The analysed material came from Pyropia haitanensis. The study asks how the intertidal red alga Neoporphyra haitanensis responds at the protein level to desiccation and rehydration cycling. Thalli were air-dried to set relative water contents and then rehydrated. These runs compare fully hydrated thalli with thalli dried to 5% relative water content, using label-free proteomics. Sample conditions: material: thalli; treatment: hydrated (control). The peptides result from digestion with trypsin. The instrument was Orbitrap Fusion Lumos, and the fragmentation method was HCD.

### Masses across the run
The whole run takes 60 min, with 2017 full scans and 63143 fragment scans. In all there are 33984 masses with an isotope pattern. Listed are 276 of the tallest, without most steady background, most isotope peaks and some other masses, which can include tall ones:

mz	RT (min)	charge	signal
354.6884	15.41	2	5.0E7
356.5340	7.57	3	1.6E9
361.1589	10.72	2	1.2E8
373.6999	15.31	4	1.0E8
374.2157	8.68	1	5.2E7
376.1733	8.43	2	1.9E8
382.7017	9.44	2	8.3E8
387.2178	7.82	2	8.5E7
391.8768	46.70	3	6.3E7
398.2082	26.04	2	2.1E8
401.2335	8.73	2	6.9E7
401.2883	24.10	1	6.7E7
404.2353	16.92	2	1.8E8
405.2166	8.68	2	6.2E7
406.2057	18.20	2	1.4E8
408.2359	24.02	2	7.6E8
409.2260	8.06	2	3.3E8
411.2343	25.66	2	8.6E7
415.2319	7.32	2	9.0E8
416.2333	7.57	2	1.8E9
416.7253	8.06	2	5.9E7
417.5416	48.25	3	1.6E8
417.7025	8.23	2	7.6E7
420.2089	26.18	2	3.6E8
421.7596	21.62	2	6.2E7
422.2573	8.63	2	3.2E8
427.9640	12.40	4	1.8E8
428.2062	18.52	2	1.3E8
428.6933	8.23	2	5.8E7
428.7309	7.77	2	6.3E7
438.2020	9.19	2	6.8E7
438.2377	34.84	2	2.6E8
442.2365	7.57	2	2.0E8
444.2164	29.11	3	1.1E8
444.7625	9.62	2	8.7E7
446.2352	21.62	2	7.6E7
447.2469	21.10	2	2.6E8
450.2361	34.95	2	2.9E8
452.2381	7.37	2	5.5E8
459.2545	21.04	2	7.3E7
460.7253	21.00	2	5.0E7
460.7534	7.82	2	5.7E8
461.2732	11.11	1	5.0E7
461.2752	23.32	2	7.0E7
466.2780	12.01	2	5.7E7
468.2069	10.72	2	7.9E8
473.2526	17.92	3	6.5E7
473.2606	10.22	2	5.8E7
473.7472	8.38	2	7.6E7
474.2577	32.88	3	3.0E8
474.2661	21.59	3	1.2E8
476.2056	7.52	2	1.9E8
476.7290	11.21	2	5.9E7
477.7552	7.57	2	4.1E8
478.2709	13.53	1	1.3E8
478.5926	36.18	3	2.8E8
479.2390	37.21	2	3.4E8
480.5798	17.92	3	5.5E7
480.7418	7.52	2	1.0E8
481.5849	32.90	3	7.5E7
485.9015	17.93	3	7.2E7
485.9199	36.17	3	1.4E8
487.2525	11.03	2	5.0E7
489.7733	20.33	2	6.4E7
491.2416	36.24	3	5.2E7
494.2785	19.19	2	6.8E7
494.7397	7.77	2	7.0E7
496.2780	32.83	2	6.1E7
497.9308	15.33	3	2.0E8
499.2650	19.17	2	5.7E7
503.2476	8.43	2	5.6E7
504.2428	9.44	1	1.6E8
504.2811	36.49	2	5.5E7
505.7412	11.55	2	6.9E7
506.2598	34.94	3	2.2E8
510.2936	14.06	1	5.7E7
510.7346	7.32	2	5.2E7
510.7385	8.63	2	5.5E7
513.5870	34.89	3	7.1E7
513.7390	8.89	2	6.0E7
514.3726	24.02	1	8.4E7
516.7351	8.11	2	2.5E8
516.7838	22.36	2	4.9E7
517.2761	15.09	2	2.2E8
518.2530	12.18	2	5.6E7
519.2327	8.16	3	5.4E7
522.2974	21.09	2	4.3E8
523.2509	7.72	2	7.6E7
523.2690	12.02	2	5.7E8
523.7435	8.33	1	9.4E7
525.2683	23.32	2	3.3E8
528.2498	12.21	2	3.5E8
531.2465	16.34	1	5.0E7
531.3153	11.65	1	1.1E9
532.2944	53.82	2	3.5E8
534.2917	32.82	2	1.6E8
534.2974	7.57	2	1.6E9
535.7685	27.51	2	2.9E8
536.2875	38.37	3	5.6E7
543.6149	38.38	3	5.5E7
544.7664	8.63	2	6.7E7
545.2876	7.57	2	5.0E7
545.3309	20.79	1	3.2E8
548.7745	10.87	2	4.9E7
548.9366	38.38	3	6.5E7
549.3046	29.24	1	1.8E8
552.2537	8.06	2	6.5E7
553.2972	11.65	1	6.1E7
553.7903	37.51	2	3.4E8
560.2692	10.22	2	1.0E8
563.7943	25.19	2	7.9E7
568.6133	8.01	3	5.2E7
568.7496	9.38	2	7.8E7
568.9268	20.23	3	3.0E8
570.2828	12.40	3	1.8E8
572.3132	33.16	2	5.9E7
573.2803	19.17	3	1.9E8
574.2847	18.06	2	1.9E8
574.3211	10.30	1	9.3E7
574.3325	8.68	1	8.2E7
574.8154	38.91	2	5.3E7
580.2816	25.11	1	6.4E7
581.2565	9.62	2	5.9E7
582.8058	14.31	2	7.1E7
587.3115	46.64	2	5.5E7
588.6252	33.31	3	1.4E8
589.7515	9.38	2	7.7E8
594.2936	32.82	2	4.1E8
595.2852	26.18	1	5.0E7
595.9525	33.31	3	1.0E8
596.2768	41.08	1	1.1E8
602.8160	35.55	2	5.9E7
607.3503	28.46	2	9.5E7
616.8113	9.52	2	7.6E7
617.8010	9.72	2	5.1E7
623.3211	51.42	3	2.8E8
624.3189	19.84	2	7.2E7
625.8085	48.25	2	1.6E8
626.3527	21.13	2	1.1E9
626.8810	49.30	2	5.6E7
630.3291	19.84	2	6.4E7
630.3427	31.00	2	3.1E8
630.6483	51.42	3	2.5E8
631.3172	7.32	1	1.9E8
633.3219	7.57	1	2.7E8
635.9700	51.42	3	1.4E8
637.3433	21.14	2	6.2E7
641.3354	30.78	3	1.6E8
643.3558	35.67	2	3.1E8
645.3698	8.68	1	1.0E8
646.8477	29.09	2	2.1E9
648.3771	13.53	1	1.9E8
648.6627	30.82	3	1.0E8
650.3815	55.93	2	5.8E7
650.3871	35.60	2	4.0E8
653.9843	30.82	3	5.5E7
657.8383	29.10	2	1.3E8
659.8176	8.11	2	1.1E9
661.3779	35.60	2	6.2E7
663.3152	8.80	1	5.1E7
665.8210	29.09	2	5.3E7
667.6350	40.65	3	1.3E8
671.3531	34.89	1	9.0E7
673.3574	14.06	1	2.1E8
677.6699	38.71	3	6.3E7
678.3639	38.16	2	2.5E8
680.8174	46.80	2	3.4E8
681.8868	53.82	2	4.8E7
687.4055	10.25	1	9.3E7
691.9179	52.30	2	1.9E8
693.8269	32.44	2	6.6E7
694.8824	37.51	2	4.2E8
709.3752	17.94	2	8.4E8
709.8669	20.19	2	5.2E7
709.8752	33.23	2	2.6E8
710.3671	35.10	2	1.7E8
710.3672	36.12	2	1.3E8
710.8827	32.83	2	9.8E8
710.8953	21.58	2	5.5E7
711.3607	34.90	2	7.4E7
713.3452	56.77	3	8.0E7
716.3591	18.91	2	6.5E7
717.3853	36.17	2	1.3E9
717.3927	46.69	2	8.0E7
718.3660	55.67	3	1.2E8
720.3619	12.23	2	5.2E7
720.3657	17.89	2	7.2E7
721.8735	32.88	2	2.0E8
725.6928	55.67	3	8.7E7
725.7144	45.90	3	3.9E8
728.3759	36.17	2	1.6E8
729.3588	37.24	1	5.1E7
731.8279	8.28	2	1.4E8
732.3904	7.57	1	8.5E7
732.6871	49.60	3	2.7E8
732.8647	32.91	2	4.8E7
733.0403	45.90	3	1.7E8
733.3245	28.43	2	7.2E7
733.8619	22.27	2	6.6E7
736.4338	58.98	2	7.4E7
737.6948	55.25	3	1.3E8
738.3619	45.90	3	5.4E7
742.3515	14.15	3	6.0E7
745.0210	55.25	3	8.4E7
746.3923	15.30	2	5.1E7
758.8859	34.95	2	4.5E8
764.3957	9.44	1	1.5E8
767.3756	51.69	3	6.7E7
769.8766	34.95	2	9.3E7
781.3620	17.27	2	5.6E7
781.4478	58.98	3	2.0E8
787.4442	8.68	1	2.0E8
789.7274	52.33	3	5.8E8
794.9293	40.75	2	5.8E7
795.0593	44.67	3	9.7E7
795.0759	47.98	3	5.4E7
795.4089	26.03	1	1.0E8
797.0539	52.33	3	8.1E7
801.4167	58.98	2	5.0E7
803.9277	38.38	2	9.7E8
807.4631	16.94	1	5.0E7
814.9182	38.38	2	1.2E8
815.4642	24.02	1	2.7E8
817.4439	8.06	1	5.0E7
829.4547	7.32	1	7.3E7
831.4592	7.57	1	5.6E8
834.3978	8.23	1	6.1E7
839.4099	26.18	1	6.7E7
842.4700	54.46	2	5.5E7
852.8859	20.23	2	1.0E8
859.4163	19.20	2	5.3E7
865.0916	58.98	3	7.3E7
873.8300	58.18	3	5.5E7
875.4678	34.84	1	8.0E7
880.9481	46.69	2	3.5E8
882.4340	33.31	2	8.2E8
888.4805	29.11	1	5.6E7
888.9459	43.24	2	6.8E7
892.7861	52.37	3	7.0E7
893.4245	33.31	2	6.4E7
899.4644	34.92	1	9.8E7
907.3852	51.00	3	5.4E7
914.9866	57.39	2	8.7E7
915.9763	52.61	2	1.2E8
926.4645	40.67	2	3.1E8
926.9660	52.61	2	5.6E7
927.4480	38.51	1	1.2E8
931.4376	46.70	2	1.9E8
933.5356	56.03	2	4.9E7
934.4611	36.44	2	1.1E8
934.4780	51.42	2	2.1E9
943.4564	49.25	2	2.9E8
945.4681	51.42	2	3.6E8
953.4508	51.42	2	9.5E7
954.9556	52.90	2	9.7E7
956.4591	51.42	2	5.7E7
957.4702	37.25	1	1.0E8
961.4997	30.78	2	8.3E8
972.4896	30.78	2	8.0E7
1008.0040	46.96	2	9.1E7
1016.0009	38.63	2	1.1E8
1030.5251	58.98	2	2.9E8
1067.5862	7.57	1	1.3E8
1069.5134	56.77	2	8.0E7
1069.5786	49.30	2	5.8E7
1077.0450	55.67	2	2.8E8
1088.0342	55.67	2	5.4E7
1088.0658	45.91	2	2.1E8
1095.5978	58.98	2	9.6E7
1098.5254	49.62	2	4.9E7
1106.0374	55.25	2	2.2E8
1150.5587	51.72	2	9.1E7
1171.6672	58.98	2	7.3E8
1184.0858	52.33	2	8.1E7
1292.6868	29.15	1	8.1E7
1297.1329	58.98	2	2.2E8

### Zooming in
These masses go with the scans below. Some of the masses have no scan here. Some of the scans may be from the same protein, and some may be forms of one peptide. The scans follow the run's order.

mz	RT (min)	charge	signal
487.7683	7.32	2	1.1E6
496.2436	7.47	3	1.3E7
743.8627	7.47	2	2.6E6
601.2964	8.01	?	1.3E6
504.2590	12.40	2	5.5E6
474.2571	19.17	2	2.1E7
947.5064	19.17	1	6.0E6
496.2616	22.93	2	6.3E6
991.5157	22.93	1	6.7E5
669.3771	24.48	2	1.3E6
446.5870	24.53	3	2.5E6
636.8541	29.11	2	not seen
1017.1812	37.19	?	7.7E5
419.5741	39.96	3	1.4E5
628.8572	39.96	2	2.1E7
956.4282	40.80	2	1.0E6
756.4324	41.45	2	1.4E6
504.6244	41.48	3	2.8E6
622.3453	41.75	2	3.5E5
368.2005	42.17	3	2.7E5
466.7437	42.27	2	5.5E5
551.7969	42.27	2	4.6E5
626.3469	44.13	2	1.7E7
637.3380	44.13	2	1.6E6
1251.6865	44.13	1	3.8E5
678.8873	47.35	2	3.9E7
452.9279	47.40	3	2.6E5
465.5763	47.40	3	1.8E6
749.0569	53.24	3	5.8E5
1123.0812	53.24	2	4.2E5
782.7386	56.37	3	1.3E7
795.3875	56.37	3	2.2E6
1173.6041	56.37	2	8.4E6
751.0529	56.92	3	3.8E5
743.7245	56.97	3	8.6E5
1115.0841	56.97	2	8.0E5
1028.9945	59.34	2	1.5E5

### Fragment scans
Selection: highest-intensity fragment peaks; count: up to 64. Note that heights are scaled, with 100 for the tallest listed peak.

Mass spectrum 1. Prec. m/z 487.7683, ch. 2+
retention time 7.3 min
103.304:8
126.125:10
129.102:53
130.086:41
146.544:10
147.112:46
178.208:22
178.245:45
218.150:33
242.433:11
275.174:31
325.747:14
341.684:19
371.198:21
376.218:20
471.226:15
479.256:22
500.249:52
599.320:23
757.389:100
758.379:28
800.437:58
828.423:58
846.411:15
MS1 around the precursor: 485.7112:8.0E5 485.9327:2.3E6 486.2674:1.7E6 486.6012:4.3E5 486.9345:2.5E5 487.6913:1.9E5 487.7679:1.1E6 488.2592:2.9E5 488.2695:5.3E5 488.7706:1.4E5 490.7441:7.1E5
Fragment assignments: 757.389 [b7]; 828.423 [b8]; 129.102 [y1-H2O]; 500.249 [b4]; 147.112 [y1]; 130.086 [y1-NH3]; 218.150 [y2]; 275.174 [y3]; 599.320 [b5]; 479.256 [parent-NH3^2]; 371.198 [b3]; 376.218 [y4]; 341.684 [b6-H2O^2]
What it could be:
1) RVDEVTGAK - very strong
Protein: Uncharacterized protein (I4F81_004241, A0ACC3BUM6, Pyropia yezoensis)

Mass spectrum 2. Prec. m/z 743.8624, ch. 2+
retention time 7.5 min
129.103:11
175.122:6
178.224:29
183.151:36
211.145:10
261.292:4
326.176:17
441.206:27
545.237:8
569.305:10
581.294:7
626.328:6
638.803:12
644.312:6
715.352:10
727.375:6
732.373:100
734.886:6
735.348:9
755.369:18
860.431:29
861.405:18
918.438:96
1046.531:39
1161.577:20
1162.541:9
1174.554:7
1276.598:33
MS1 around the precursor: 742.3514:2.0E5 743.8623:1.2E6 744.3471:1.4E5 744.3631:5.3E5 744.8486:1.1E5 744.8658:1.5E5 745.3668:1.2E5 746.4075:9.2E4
Fragment assignments: 732.373 [y7]; 918.438 [y9]; 1046.531 [y10]; 183.151 [a2]; 1276.598 [y12]; 441.206 [b4]; 1161.577 [y11]; 755.369 [b7]; 861.405 [y8]; 326.176 [b3]; 638.803 [y12^2]; 715.352 [y7-NH3]; 211.145 [b2]; 569.305 [b5]; 735.348 [parent-NH3^2]; 581.294 [y11^2]; 175.122 [y1]; 626.328 [b6]; 727.375 [a7]
What it could be:
1) PIDDKGEPASNSTR - very strong
Protein: ATP synthase subunit alpha, chloroplastic (atpA, M9PQN6, Pyropia haitanensis)

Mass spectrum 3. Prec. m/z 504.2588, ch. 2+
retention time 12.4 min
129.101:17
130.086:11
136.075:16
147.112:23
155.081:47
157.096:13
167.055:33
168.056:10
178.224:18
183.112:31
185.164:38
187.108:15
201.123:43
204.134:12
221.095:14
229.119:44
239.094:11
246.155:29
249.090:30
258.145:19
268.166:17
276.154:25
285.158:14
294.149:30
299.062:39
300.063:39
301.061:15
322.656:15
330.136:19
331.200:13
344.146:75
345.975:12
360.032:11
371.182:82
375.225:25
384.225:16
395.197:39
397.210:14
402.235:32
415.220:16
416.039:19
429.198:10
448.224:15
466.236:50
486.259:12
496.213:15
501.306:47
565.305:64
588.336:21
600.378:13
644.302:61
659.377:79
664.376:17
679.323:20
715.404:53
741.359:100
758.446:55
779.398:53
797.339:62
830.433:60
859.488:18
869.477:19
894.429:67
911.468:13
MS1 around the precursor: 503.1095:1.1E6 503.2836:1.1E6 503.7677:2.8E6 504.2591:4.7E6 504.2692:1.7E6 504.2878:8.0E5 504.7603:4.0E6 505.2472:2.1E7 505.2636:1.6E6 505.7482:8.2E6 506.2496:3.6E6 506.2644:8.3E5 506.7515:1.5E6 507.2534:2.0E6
Fragment assignments: 344.146 [b3]; 894.429 [y8]; 565.305 [y5]; 830.433 [y8-CH4SO]; 779.398 [y7]; 715.404 [y7-CH4SO]; 466.236 [y4]; 501.306 [y5-CH4SO]; 229.119 [b2]; 201.123 [a2]; 395.197 [y3]; 402.235 [y4-CH4SO]; 294.149 [y2]; 147.112 [y1]; 664.376 [y6]; 129.101 [y1-H2O]; 448.224 [y4-H2O]; 331.200 [y3-CH4SO]; 600.378 [y6-CH4SO]; 130.086 [y1-NH3]; 429.198 [int. DDVV]
What it could be:
1) IDDVVATM[Oxidation]K - very strong
Protein: Uncharacterized protein (I4F81_004241, A0ACC3BUM6, Pyropia yezoensis)
Likely also present: M[Oxidation]TVANVVEK (2+, m/z 503.77): 249.090 [b2]; 375.225 [y3]; 588.336 [y5]; 659.377 [y6]; 758.446 [y7]; 859.488 [y8]

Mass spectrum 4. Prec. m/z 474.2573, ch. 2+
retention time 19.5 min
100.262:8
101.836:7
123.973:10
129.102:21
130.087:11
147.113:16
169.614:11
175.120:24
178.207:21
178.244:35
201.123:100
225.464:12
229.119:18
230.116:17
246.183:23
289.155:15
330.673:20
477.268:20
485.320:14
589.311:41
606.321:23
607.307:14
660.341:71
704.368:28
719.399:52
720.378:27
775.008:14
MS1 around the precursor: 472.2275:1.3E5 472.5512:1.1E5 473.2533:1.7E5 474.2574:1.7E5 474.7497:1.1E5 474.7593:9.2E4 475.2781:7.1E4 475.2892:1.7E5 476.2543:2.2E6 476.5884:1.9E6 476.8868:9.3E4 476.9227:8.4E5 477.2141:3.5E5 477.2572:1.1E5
Fragment assignments: 201.123 [a2]; 719.399 [y7]; 606.321 [y6]; 246.183 [y2]; 129.102 [y1-H2O]; 477.268 [y5]; 229.119 [b2]; 147.113 [y1]; 130.087 [y1-NH3]
What it could be:
1) DILEGSSVK - strong
Protein: ATP synthase subunit alpha, chloroplastic (atpA, M9PQN6, Pyropia haitanensis)

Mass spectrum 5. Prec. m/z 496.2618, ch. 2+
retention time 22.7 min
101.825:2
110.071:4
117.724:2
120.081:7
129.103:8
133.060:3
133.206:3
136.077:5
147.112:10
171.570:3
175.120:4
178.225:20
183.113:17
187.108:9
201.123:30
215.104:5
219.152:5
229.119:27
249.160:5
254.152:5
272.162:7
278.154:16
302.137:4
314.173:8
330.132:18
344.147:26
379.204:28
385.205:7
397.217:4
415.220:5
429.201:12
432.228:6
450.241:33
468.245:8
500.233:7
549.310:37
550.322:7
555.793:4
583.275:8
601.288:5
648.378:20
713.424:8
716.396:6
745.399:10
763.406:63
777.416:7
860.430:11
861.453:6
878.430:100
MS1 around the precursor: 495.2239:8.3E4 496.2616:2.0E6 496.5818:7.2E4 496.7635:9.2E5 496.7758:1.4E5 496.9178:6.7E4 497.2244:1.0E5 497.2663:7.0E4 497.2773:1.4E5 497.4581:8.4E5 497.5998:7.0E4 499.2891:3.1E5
Compared with scan 3, the neutral mass is about 15.99 Da lighter. The peaks in common include that scan's b2, b3 and y1. Moved by the same mass: that scan's y2 to 278.154, y3 to 379.204, y4 to 450.241, y5 to 549.310, y6 to 648.378.
Fragment assignments: 878.430 [y8]; 763.406 [y7]; 549.310 [y5]; 450.241 [y4]; 201.123 [a2]; 379.204 [y3]; 229.119 [b2]; 344.147 [b3]; 648.378 [y6]; 330.132 [int. DDV]; 278.154 [y2]; 429.201 [int. DDVV]; 860.430 [y8-H2O]; 745.399 [y7-H2O]; 147.112 [y1]; 187.108 [int. DV-CO]; 129.103 [y1-H2O]; 314.173 [int. DVV]; 272.162 [int. VAT]; 432.228 [y4-H2O]; 215.104 [int. DV]; 254.152 [int. VAT-H2O]
What it could be:
1) IDDVVATMK - very strong
Protein: Uncharacterized protein (I4F81_004241, A0ACC3BUM6, Pyropia yezoensis)

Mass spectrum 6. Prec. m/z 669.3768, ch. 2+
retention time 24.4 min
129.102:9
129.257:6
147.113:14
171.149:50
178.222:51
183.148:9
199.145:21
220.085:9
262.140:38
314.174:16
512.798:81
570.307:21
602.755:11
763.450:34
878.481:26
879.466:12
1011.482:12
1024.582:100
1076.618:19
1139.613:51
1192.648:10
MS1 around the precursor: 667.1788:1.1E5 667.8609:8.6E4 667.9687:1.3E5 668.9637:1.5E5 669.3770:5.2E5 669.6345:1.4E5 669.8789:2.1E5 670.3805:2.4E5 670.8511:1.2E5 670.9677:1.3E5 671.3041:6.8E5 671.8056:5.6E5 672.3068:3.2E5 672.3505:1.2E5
Fragment assignments: 1024.582 [y9]; 512.798 [y9^2]; 1139.613 [y10]; 171.149 [a2]; 262.140 [y2]; 199.145 [b2]; 570.307 [y10^2]; 1076.618 [b10]; 314.174 [b3]; 147.113 [y1]; 129.102 [y1-H2O]
What it could be:
1) VVDPLARPIDDK - strong
Protein: ATP synthase subunit alpha, chloroplastic (atpA, M9PQN6, Pyropia haitanensis)

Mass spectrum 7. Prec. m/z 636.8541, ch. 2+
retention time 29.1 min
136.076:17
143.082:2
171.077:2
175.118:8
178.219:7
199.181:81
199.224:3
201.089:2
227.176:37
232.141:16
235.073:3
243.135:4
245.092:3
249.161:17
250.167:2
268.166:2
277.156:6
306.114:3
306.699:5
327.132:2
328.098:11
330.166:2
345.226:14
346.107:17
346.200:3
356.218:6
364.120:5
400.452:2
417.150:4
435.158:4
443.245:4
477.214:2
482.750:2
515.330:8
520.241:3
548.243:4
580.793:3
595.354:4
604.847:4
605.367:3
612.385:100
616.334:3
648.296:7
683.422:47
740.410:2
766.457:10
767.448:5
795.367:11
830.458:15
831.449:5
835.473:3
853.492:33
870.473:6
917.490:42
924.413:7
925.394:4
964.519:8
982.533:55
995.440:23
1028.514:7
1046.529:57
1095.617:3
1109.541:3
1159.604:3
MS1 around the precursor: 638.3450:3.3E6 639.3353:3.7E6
Fragment assignments: 612.385 [y6]; 199.181 [a2]; 1046.529 [y10]; 982.533 [y10-CH4SO]; 683.422 [y7]; 917.490 [y9]; 227.176 [b2]; 853.492 [y9-CH4SO]; 346.107 [int. ESM[Oxidation]-H2O]; 232.141 [y2]; 830.458 [y8]; 345.226 [y3]; 766.457 [y8-CH4SO]; 175.118 [y1]; 515.330 [y5]; 1028.514 [y10-H2O]; 356.218 [b3]; 306.699 [y6^2]; 364.120 [int. ESM[Oxidation]]; 595.354 [y6-NH3]; 243.135 [int. IE]; 435.158 [int. ESM[Oxidation]A]; 1159.604 [y11]; 306.114 [int. SM[Oxidation]A]; 1095.617 [y11-CH4SO]; 268.166 [int. PGI]; 330.166 [int. IES]
What it could be:
1) LIESM[Oxidation]APGIIGR - very strong
Protein: ATP synthase subunit alpha, chloroplastic (atpA, M9PQN6, Pyropia haitanensis)
Likely also present: YLAEFSAEADR (2+, m/z 636.30): 277.156 [b2]; 648.296 [y6]; 795.367 [y7]; 924.413 [y8]; 995.440 [y9]

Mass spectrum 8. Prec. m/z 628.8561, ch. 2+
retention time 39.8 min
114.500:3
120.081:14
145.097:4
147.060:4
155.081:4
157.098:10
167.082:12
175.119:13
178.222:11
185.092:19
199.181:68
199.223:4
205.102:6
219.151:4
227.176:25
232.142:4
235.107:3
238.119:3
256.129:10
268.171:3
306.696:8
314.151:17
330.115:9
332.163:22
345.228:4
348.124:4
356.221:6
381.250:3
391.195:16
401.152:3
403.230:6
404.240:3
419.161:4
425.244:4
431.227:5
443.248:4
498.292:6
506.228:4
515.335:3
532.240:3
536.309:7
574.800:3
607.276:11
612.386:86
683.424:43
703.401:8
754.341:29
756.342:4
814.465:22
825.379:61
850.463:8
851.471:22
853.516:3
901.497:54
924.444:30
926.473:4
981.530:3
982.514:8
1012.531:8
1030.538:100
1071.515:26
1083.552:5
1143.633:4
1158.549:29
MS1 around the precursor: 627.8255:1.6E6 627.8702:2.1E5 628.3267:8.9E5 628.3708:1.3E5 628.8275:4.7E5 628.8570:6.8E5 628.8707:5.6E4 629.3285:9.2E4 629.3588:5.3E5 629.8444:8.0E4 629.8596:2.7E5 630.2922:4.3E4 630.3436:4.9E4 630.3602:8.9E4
Against scan 7, the neutral mass is about 16.00 Da lighter. Recurring here: scan 7's b3, y1, y2, y3, y5, y6, y6^2 and y7. Moved by the same mass: that scan's y8 to 814.465, y9 to 901.497, y10 to 1030.538, y11 to 1143.633.
Fragment assignments: 1030.538 [y10]; 612.386 [y6]; 199.181 [a2]; 901.497 [y9]; 683.424 [y7]; 227.176 [b2]; 814.465 [y8]; 175.119 [y1]; 330.115 [int. ESM-H2O]; 1012.531 [y10-H2O]; 306.696 [y6^2]; 356.221 [b3]; 419.161 [int. ESMA]; 232.142 [y2]; 1143.633 [y11]; 155.081 [int. PG]; 425.244 [b4-H2O]; 443.248 [b4]; 345.228 [y3]; 348.124 [int. ESM]; 515.335 [y5]; 381.250 [int. PGII]
What it could be:
1) LIESMAPGIIGR - very strong
Protein: ATP synthase subunit alpha, chloroplastic (atpA, M9PQN6, Pyropia haitanensis)

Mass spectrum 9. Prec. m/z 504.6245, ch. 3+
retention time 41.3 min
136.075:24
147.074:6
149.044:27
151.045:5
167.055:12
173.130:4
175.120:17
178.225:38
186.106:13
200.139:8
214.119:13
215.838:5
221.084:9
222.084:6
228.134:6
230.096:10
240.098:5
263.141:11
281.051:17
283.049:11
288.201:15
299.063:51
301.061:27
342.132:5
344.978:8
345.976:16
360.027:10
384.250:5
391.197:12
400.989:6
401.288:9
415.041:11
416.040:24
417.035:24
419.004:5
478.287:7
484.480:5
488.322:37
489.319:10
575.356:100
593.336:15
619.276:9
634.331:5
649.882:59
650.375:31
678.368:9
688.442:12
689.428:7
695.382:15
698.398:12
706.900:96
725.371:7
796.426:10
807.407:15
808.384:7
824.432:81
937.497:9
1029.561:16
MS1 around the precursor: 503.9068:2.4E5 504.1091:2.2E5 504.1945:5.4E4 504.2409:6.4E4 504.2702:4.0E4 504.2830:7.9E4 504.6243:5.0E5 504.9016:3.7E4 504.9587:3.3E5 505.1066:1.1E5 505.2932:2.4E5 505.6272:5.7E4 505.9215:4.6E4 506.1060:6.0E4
Fragment assignments: 575.356 [y5]; 706.900 [y12^2]; 824.432 [b7]; 649.882 [y11^2]; 488.322 [y4]; 175.120 [y1]; 1029.561 [y9]; 695.382 [b6]; 807.407 [b7-NH3]; 593.336 [y10^2]; 288.201 [y2]; 214.119 [b2]; 688.442 [y6]; 401.288 [y3]; 678.368 [b6-NH3]; 200.139 [int. NI-CO]; 228.134 [int. NI]; 342.132 [int. PDE]
What it could be:
1) VNIRPDEISSIIR - very strong
Protein: ATP synthase subunit alpha, chloroplastic (atpA, M9PQN6, Pyropia haitanensis)

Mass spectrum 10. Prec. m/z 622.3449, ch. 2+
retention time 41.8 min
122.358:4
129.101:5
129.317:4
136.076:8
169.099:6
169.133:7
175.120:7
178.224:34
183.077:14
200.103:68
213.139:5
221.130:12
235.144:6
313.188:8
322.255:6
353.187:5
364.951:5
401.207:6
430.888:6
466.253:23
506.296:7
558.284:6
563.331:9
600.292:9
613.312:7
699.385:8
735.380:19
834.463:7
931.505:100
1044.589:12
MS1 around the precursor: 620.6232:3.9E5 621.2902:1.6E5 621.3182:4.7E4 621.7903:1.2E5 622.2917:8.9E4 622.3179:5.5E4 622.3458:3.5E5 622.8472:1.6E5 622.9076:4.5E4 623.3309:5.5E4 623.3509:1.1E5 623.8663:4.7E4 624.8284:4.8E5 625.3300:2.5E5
Fragment assignments: 931.505 [y9]; 200.103 [b2]; 466.253 [y9^2]; 735.380 [y7]; 183.077 [b2-NH3]; 1044.589 [y10]; 563.331 [y5]; 313.188 [b3]; 834.463 [y8]; 175.120 [y1]
What it could be:
1) AQIPVGDAFLGR - very strong
Protein: ATP synthase subunit alpha, chloroplastic (atpA, M9PQN6, Pyropia haitanensis)

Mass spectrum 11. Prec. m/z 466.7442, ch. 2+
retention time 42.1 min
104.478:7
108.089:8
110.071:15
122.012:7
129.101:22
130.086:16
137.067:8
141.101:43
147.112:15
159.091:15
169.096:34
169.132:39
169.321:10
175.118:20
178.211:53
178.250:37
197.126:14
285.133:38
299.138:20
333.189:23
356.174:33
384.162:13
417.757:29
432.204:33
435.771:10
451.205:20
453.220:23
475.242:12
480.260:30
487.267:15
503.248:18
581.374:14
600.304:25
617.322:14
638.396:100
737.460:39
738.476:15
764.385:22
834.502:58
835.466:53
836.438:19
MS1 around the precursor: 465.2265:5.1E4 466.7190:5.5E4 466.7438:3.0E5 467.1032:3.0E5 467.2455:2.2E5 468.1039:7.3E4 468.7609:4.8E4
Fragment assignments: 141.101 [a2]; 169.096 [b2]; 432.204 [int. FHF]; 480.260 [y3]; 600.304 [b5]; 453.220 [b4]; 333.189 [y2]; 129.101 [y1-H2O]; 764.385 [y5]; 130.086 [y1-NH3]; 159.091 [W immonium]; 147.112 [y1]; 110.071 [H immonium]; 617.322 [y4]
What it could be:
1) PAFHFWK - very strong
Protein: Uncharacterized protein (I4F81_004241, A0ACC3BUM6, Pyropia yezoensis)

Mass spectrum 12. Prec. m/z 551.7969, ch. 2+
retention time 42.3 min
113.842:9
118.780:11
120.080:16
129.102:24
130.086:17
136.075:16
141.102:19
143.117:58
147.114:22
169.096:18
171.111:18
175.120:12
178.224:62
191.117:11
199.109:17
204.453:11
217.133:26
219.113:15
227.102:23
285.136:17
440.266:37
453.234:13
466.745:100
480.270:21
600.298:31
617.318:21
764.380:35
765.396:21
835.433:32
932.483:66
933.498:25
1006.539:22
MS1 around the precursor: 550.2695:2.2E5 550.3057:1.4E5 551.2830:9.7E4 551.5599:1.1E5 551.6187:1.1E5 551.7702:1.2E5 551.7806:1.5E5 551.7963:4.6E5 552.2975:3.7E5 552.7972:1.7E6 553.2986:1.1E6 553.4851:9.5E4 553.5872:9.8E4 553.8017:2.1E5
Compared with scan 11, this peptide measures about 170.11 Da heavier. The two peak together, so the shorter may have broken off the longer in the ion source. Recurring here: scan 11's y1, y3, y4 and y5.
Fragment assignments: 466.745 [y7^2]; 932.483 [y7]; 143.117 [a2]; 764.380 [y5]; 835.433 [y6]; 600.298 [y4-NH3]; 129.102 [y1-H2O]; 147.114 [y1]; 480.270 [y3]; 617.318 [y4]; 171.111 [b2]; 130.086 [y1-NH3]; 285.136 [int. FH]; 120.080 [F immonium]; 219.113 [int. AF]; 191.117 [int. AF-CO]
What it could be:
1) AVPAFHFWK - very strong
Protein: Uncharacterized protein (I4F81_004241, A0ACC3BUM6, Pyropia yezoensis)

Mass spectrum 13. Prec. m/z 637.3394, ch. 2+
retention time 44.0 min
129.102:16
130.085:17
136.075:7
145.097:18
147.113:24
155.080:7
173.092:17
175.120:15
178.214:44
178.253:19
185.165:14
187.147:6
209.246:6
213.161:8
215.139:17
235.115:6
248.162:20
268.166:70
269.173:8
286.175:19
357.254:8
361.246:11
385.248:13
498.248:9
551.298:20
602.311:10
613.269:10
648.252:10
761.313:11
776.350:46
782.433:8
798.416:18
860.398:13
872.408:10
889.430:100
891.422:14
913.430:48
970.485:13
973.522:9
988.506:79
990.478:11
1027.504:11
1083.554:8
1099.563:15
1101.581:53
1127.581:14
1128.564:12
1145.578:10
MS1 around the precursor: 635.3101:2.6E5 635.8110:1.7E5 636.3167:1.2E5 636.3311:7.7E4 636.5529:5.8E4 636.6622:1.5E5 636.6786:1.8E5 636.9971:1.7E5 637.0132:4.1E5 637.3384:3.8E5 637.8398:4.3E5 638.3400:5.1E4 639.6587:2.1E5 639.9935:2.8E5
Fragment assignments: 889.430 [y7]; 988.506 [y8]; 268.166 [b3-H2O]; 1101.581 [y9]; 913.430 [b8]; 776.350 [y6]; 147.113 [y1]; 248.162 [y2]; 551.298 [y9^2]; 286.175 [b3]; 145.097 [a2]; 130.085 [y1-NH3]; 215.139 [int. TL]; 173.092 [b2]; 129.102 [y1-H2O]; 1099.563 [a10]; 1127.581 [b10]; 185.165 [int. LV-CO]; 385.248 [b4]; 970.485 [y8-H2O]; 361.246 [y3]; 613.269 [y5]; 872.408 [y7-NH3]; 498.248 [y4]; 1083.554 [y9-H2O]; 213.161 [int. LV]; 136.075 [Y immonium]; 155.080 [b2-H2O]; 187.147 [int. TL-CO]
What it could be:
1) ATLVIYDDLTK and a sodium ion in place of a proton (+21.982 Da), position not fixed by the fragments - strong
Protein: ATP synthase subunit alpha, chloroplastic (atpA, M9PQN6, Pyropia haitanensis)

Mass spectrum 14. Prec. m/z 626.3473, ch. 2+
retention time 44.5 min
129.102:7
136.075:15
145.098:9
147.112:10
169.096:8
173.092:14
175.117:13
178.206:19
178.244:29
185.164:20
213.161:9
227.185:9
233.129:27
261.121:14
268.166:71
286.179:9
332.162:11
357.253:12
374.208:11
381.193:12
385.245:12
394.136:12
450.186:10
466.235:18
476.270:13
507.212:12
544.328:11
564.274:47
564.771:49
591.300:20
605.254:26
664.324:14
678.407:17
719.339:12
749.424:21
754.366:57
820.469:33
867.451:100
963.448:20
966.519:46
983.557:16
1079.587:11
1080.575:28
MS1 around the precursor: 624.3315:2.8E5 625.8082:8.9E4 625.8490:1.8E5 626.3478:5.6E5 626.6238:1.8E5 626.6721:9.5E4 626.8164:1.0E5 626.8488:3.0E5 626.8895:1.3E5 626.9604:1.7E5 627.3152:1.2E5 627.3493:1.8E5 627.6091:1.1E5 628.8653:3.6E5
Against scan 13, the neutral mass is about 21.98 Da lighter. Recurring here: scan 13's b2, b3, b4 and y1. Moved by the same mass: that scan's y4 to 476.270, y6 to 754.366, y7 to 867.451, y8 to 966.519, y9 to 1079.587.
Fragment assignments: 867.451 [y7]; 268.166 [b3-H2O]; 754.366 [y6]; 966.519 [y8]; 185.164 [int. LV-CO]; 591.300 [y5]; 136.075 [Y immonium]; 173.092 [b2]; 476.270 [y4]; 385.245 [b4]; 357.253 [a4]; 507.212 [int. IYDD]; 1079.587 [y9]; 147.112 [y1]; 286.179 [b3]; 145.098 [a2]; 213.161 [int. LV]; 129.102 [y1-H2O]
What it could be:
1) ATLVIYDDLTK - very strong
Protein: ATP synthase subunit alpha, chloroplastic (atpA, M9PQN6, Pyropia haitanensis)

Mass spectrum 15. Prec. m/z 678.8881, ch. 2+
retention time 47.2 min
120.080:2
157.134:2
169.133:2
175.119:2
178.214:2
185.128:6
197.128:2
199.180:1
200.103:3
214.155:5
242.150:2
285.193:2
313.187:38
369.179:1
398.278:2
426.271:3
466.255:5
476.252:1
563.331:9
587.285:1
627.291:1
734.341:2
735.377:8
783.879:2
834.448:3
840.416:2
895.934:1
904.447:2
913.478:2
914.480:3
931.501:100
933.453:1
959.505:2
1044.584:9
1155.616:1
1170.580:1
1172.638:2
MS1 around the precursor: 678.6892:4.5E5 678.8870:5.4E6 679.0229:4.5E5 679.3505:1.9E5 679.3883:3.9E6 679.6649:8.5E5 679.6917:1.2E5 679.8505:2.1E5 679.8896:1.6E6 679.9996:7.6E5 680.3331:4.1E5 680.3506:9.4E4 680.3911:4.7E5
Against scan 10, the neutral mass is about 113.09 Da heavier. Recurring here: that scan's y1, y5, y7, y8, y9, y9^2 and y10. Moved by the same mass: scan 10's b2 to 313.187 (b3 here), b3 to 426.271 (b4 here).
Fragment assignments: 931.501 [y9]; 313.187 [b3]; 1044.584 [y10]; 563.331 [y5]; 735.377 [y7]; 185.128 [b2]; 466.255 [y9^2]; 214.155 [int. QI-CO]; 834.448 [y8]; 200.103 [int. AQ]; 914.480 [y9-NH3]; 426.271 [b4]; 398.278 [a4]; 157.134 [a2]; 197.128 [int. PV]; 285.193 [a3]; 242.150 [int. QI]; 169.133 [int. PV-CO]; 175.119 [y1]; 1172.638 [y11]; 120.080 [F immonium]; 587.285 [int. PVGDAF]; 1155.616 [y11-NH3]; 369.179 [int. PVGD]
What it could be:
1) IAQIPVGDAFLGR - very strong
Protein: ATP synthase subunit alpha, chloroplastic (atpA, M9PQN6, Pyropia haitanensis)

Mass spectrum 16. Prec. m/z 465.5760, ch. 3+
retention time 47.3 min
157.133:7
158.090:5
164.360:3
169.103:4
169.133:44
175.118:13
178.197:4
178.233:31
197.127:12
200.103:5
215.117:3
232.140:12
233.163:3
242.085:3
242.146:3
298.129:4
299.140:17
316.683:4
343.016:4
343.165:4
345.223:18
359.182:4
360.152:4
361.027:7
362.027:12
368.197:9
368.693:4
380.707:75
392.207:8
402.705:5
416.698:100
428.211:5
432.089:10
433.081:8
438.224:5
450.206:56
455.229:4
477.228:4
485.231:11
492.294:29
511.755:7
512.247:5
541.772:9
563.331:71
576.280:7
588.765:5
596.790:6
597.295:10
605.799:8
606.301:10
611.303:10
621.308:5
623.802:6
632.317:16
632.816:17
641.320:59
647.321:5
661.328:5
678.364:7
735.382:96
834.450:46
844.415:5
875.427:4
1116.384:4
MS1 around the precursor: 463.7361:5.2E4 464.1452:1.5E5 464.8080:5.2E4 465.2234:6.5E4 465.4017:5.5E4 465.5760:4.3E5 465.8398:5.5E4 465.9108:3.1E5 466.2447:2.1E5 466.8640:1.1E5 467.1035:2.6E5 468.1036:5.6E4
Fragment assignments: none made
What it could be: unidentified

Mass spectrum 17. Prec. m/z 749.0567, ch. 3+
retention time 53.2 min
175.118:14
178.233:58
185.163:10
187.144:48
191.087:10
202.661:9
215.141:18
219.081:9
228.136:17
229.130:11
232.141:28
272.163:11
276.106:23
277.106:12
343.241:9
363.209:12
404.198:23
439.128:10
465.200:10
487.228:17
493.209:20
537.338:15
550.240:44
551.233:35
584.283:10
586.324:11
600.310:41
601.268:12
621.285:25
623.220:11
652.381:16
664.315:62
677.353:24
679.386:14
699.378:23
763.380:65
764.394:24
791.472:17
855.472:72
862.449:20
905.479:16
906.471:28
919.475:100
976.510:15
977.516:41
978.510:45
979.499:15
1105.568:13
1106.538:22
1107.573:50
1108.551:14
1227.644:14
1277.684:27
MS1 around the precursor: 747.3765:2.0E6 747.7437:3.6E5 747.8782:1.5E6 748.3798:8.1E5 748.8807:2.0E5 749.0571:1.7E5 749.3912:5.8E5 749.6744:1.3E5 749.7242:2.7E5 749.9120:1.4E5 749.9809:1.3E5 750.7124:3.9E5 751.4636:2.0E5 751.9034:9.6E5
Fragment assignments: 919.475 [y9]; 855.472 [y9-CH4SO]; 763.380 [y7]; 664.315 [y6]; 187.144 [a2]; 978.510 [y19-H2O^2]; 551.233 [y5]; 232.141 [y2]; 404.198 [y4]; 862.449 [y8]; 215.141 [b2]; 487.228 [y5-CH4SO]; 228.136 [int. GVA]; 652.381 [b7-NH3]; 537.338 [b6-H2O]; 175.118 [y1]; 1227.644 [b12]; 272.163 [b3]
What it could be:
1) TIGVALNLESDNVGVVLM[Oxidation]GDGR - strong
Protein: ATP synthase subunit alpha, chloroplastic (atpA, M9PQN6, Pyropia haitanensis)

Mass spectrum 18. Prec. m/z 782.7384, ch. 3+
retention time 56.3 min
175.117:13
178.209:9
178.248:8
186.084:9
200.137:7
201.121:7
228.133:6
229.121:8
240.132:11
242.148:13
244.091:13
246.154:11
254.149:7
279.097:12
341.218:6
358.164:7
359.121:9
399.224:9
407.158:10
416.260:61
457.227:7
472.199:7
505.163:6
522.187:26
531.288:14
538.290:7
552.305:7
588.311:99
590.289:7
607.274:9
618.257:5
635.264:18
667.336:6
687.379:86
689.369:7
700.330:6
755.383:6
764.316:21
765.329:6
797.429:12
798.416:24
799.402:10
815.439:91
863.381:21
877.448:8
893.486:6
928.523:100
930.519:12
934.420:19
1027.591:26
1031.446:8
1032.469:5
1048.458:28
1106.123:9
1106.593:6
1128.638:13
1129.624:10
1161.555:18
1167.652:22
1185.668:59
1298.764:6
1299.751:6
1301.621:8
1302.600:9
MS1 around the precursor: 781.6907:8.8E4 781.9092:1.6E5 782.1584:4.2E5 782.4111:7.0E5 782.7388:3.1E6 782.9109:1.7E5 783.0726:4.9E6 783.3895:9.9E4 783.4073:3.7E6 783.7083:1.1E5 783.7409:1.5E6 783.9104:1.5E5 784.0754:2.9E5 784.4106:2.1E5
Fragment assignments: 928.523 [y9]; 588.311 [y6]; 815.439 [y8]; 687.379 [y7]; 416.260 [y4]; 1185.668 [y12]; 1048.458 [b9]; 1027.591 [y10]; 522.187 [b4]; 798.416 [y8-NH3]; 1167.652 [y12-H2O]; 863.381 [b7]; 764.316 [b6]; 934.420 [b8]; 1161.555 [b10]; 635.264 [b5]; 531.288 [y5]; 175.117 [y1]; 1128.638 [y11]; 242.148 [int. LQ]; 279.097 [b2]; 797.429 [y8-H2O]; 246.154 [y2]; 407.158 [b3]; 359.121 [int. DQD]; 399.224 [y8-H2O^2]; 1302.600 [b12-NH3]; 607.274 [a5]; 229.121 [int. DI]; 1031.446 [b9-NH3]; 1301.621 [b12-H2O]; 457.227 [int. DIEV]; 358.164 [int. DIE]; 228.133 [int. NI]; 1298.764 [y13]; 341.218 [int. VLQ]; 505.163 [b4-NH3]
What it could be:
1) YDQDIEVANIGTVLQVGDGIAR - very strong
Protein: ATP synthase subunit alpha, chloroplastic (atpA, M9PQN6, Pyropia haitanensis)

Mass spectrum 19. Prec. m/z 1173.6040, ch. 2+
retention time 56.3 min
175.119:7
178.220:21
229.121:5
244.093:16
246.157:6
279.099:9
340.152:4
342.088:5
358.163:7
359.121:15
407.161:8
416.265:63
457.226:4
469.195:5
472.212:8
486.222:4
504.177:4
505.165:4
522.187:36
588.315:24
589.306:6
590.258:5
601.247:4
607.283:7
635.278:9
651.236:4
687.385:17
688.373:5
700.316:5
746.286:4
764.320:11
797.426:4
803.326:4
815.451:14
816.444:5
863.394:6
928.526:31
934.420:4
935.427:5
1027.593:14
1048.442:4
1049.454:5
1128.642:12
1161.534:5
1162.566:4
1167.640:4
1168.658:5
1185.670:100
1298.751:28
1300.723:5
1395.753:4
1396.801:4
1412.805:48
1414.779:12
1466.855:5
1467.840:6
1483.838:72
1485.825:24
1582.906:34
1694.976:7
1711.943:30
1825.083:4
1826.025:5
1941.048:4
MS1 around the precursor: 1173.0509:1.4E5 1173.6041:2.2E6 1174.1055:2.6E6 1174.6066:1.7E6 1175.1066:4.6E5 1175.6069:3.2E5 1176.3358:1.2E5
Same neutral mass as scan 18, in a different charge state and at about the same time. Shared peaks include that scan's y6, y7, y8, y9, y10, y11, y12 and y13.
Fragment assignments: 1185.670 [y12]; 1483.838 [y15]; 416.265 [y4]; 1412.805 [y14]; 522.187 [b4]; 1582.906 [y16]; 928.526 [y9]; 1711.943 [y17]; 1298.751 [y13]; 588.315 [y6]; 687.385 [y7]; 244.093 [int. DQ]; 359.121 [int. DQD]; 1027.593 [y10]; 815.451 [y8]; 1128.642 [y11]; 764.320 [b6]; 279.099 [b2]; 635.278 [b5]; 407.161 [b3]; 175.119 [y1]; 358.163 [int. DIE]; 863.394 [b7]; 246.157 [y2]; 1161.534 [b10]; 229.121 [int. DI]; 1168.658 [y12-NH3]; 1395.753 [y14-NH3]; 1167.640 [y12-H2O]; 505.165 [b4-NH3]; 486.222 [int. QDIE]; 504.177 [b4-H2O]; 797.426 [y8-H2O]; 340.152 [int. DIE-H2O]; 934.420 [b8]
What it could be:
1) YDQDIEVANIGTVLQVGDGIAR - very strong
Protein: ATP synthase subunit alpha, chloroplastic (atpA, M9PQN6, Pyropia haitanensis)

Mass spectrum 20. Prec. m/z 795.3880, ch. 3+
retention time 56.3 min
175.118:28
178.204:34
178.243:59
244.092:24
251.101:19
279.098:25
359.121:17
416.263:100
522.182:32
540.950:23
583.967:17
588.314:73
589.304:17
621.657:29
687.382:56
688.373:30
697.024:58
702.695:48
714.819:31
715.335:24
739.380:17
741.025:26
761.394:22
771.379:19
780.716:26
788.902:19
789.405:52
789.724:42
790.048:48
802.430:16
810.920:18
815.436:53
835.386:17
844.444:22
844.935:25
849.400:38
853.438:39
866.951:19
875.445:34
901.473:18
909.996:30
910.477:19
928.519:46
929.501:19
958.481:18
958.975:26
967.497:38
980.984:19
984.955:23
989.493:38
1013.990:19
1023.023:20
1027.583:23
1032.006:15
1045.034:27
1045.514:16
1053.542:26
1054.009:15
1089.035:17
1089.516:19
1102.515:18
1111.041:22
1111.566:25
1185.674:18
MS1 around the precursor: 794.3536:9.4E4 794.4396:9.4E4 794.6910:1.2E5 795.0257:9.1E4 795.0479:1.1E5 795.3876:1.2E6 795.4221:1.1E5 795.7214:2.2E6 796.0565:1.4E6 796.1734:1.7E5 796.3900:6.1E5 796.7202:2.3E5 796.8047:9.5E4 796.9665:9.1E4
Fragment assignments: none made
What it could be: no reliable match

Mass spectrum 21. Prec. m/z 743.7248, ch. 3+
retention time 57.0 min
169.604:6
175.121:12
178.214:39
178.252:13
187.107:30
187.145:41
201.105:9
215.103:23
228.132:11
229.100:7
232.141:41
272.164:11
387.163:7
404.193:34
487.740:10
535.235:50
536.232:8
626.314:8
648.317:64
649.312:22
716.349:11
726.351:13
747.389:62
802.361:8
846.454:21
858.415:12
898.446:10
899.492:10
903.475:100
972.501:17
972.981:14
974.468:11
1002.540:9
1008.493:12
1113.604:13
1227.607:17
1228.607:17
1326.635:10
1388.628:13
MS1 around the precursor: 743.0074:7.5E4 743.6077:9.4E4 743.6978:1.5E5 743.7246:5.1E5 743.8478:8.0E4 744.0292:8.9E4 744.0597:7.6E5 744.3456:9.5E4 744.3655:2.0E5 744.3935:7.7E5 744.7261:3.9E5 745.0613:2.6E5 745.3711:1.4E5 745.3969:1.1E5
Relative to scan 17, this peptide measures about 16.00 Da lighter. The peaks in common include scan 17's b3, y1, y2 and y4. Shifted by that mass: that scan's y5 to 535.235, y6 to 648.317, y7 to 747.389, y8 to 846.454, y9 to 903.475.
Fragment assignments: 903.475 [y9]; 648.317 [y6]; 747.389 [y7]; 535.235 [y5]; 232.141 [y2]; 187.145 [a2]; 404.193 [y4]; 846.454 [y8]; 1228.607 [b12 iso1]; 1227.607 [b12]; 1113.604 [b11]; 175.121 [y1]; 272.164 [b3]; 1002.540 [y10]; 387.163 [y4-NH3]
What it could be:
1) TIGVALNLESDNVGVVLMGDGR - strong
Protein: ATP synthase subunit alpha, chloroplastic (atpA, M9PQN6, Pyropia haitanensis)

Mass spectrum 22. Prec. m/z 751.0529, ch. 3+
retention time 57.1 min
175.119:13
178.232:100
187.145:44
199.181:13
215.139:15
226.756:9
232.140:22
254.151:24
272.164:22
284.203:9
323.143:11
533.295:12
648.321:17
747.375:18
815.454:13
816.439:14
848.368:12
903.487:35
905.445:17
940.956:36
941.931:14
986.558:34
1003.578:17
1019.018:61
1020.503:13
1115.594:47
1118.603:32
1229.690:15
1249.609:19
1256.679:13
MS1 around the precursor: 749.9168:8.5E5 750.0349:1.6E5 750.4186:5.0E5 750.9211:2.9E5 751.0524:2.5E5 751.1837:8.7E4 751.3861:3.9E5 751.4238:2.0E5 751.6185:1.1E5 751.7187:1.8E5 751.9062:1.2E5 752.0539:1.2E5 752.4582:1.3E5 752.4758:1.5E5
Fragment assignments: 1019.018 [y20^2]; 187.145 [a2]; 940.956 [y18^2]; 903.487 [y9]; 254.151 [b3-H2O]; 232.140 [y2]; 272.164 [b3]; 1249.609 [b12]; 747.375 [y7]; 905.445 [y17^2]; 648.321 [y6]; 215.139 [b2]; 175.119 [y1]
What it could be:
1) TIGVALNLESDNVGVVLMGDGR + a sodium ion in place of a proton (+21.982 Da) (site open) - weak
Protein: ATP synthase subunit alpha, chloroplastic (atpA, M9PQN6, Pyropia haitanensis), if the peptide is right

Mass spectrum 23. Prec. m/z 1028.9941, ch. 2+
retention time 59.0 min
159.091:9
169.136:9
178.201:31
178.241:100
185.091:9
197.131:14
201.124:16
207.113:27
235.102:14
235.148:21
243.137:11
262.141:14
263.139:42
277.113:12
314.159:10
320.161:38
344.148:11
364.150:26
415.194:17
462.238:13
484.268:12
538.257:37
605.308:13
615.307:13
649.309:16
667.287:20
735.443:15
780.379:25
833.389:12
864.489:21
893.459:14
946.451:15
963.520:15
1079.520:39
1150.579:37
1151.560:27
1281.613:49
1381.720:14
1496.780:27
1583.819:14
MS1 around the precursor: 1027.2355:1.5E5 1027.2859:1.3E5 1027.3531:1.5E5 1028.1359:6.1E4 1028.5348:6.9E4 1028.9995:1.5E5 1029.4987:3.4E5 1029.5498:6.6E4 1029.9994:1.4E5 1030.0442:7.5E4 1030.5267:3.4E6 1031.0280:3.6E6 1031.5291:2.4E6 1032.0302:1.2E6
Fragment assignments: 1281.613 [y11]; 263.139 [b2]; 1079.520 [y9]; 320.161 [b3]; 1150.579 [y10]; 538.257 [y4]; 780.379 [y6]; 235.148 [a2]; 667.287 [y5]; 262.141 [y2]; 893.459 [y7]; 344.148 [int. DEV]
What it could be:
1) VYGLDEVMAGELLEFEDK - very strong
Protein: ATP synthase subunit alpha, chloroplastic (atpA, M9PQN6, Pyropia haitanensis)

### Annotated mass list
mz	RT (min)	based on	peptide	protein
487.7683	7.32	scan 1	RVDEVTGAK	Uncharacterized protein (A0ACC3BUM6)
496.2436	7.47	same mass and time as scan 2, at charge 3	PIDDKGEPASNSTR	atpA
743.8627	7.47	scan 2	PIDDKGEPASNSTR	atpA
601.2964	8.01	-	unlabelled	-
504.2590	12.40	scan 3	IDDVVATM[Oxidation]K	Uncharacterized protein (A0ACC3BUM6)
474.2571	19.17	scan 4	DILEGSSVK	atpA
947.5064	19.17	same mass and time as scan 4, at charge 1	DILEGSSVK	atpA
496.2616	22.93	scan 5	IDDVVATMK	Uncharacterized protein (A0ACC3BUM6)
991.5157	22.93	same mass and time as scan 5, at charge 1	IDDVVATMK	Uncharacterized protein (A0ACC3BUM6)
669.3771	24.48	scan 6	VVDPLARPIDDK	atpA
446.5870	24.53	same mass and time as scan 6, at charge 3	VVDPLARPIDDK	atpA
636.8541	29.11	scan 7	LIESM[Oxidation]APGIIGR	atpA
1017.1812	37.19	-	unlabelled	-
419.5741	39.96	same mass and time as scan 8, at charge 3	LIESMAPGIIGR	atpA
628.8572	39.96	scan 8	LIESMAPGIIGR	atpA
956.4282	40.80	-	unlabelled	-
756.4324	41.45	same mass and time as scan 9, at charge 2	VNIRPDEISSIIR	atpA
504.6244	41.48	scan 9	VNIRPDEISSIIR	atpA
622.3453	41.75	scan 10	AQIPVGDAFLGR	atpA
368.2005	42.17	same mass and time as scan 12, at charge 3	AVPAFHFWK	Uncharacterized protein (A0ACC3BUM6)
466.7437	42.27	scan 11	PAFHFWK	Uncharacterized protein (A0ACC3BUM6)
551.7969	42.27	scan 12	AVPAFHFWK	Uncharacterized protein (A0ACC3BUM6)
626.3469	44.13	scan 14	ATLVIYDDLTK	atpA
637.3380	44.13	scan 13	ATLVIYDDLTK, carrying a sodium ion in place of a proton (+21.982 Da) at an undetermined site	atpA
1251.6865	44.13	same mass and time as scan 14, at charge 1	ATLVIYDDLTK	atpA
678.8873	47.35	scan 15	IAQIPVGDAFLGR	atpA
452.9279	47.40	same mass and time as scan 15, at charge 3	IAQIPVGDAFLGR	atpA
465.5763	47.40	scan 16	unlabelled	-
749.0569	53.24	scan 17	TIGVALNLESDNVGVVLM[Oxidation]GDGR	atpA
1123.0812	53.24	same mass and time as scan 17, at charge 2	TIGVALNLESDNVGVVLM[Oxidation]GDGR	atpA
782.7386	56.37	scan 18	YDQDIEVANIGTVLQVGDGIAR	atpA
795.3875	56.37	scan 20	unlabelled	-
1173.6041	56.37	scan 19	YDQDIEVANIGTVLQVGDGIAR	atpA
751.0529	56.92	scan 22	TIGVALNLESDNVGVVLMGDGR, carrying a sodium ion in place of a proton (+21.982 Da) at an undetermined site (only a guess)	atpA, if the peptide is right
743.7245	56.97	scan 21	TIGVALNLESDNVGVVLMGDGR	atpA
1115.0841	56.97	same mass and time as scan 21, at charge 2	TIGVALNLESDNVGVVLMGDGR	atpA
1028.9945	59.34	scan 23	VYGLDEVMAGELLEFEDK	atpA

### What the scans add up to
- Scans 1, 3, 5, 11 and 12: 4 peptides of Uncharacterized protein (I4F81_004241, A0ACC3BUM6, Pyropia yezoensis). These scans cover residues 117-125 and 129-146 of its 149 residues.
- Scans 2, 4, 6, 7, 8, 9, 10, 13, 14, 15, 17, 18, 19, 21 and 23: 11 peptides of ATP synthase subunit alpha, chloroplastic (atpA, M9PQN6, Pyropia haitanensis). These scans cover residues 2-14, 20-90, 95-140 and 256-266 of its 504 residues. Scan 22 may belong here too.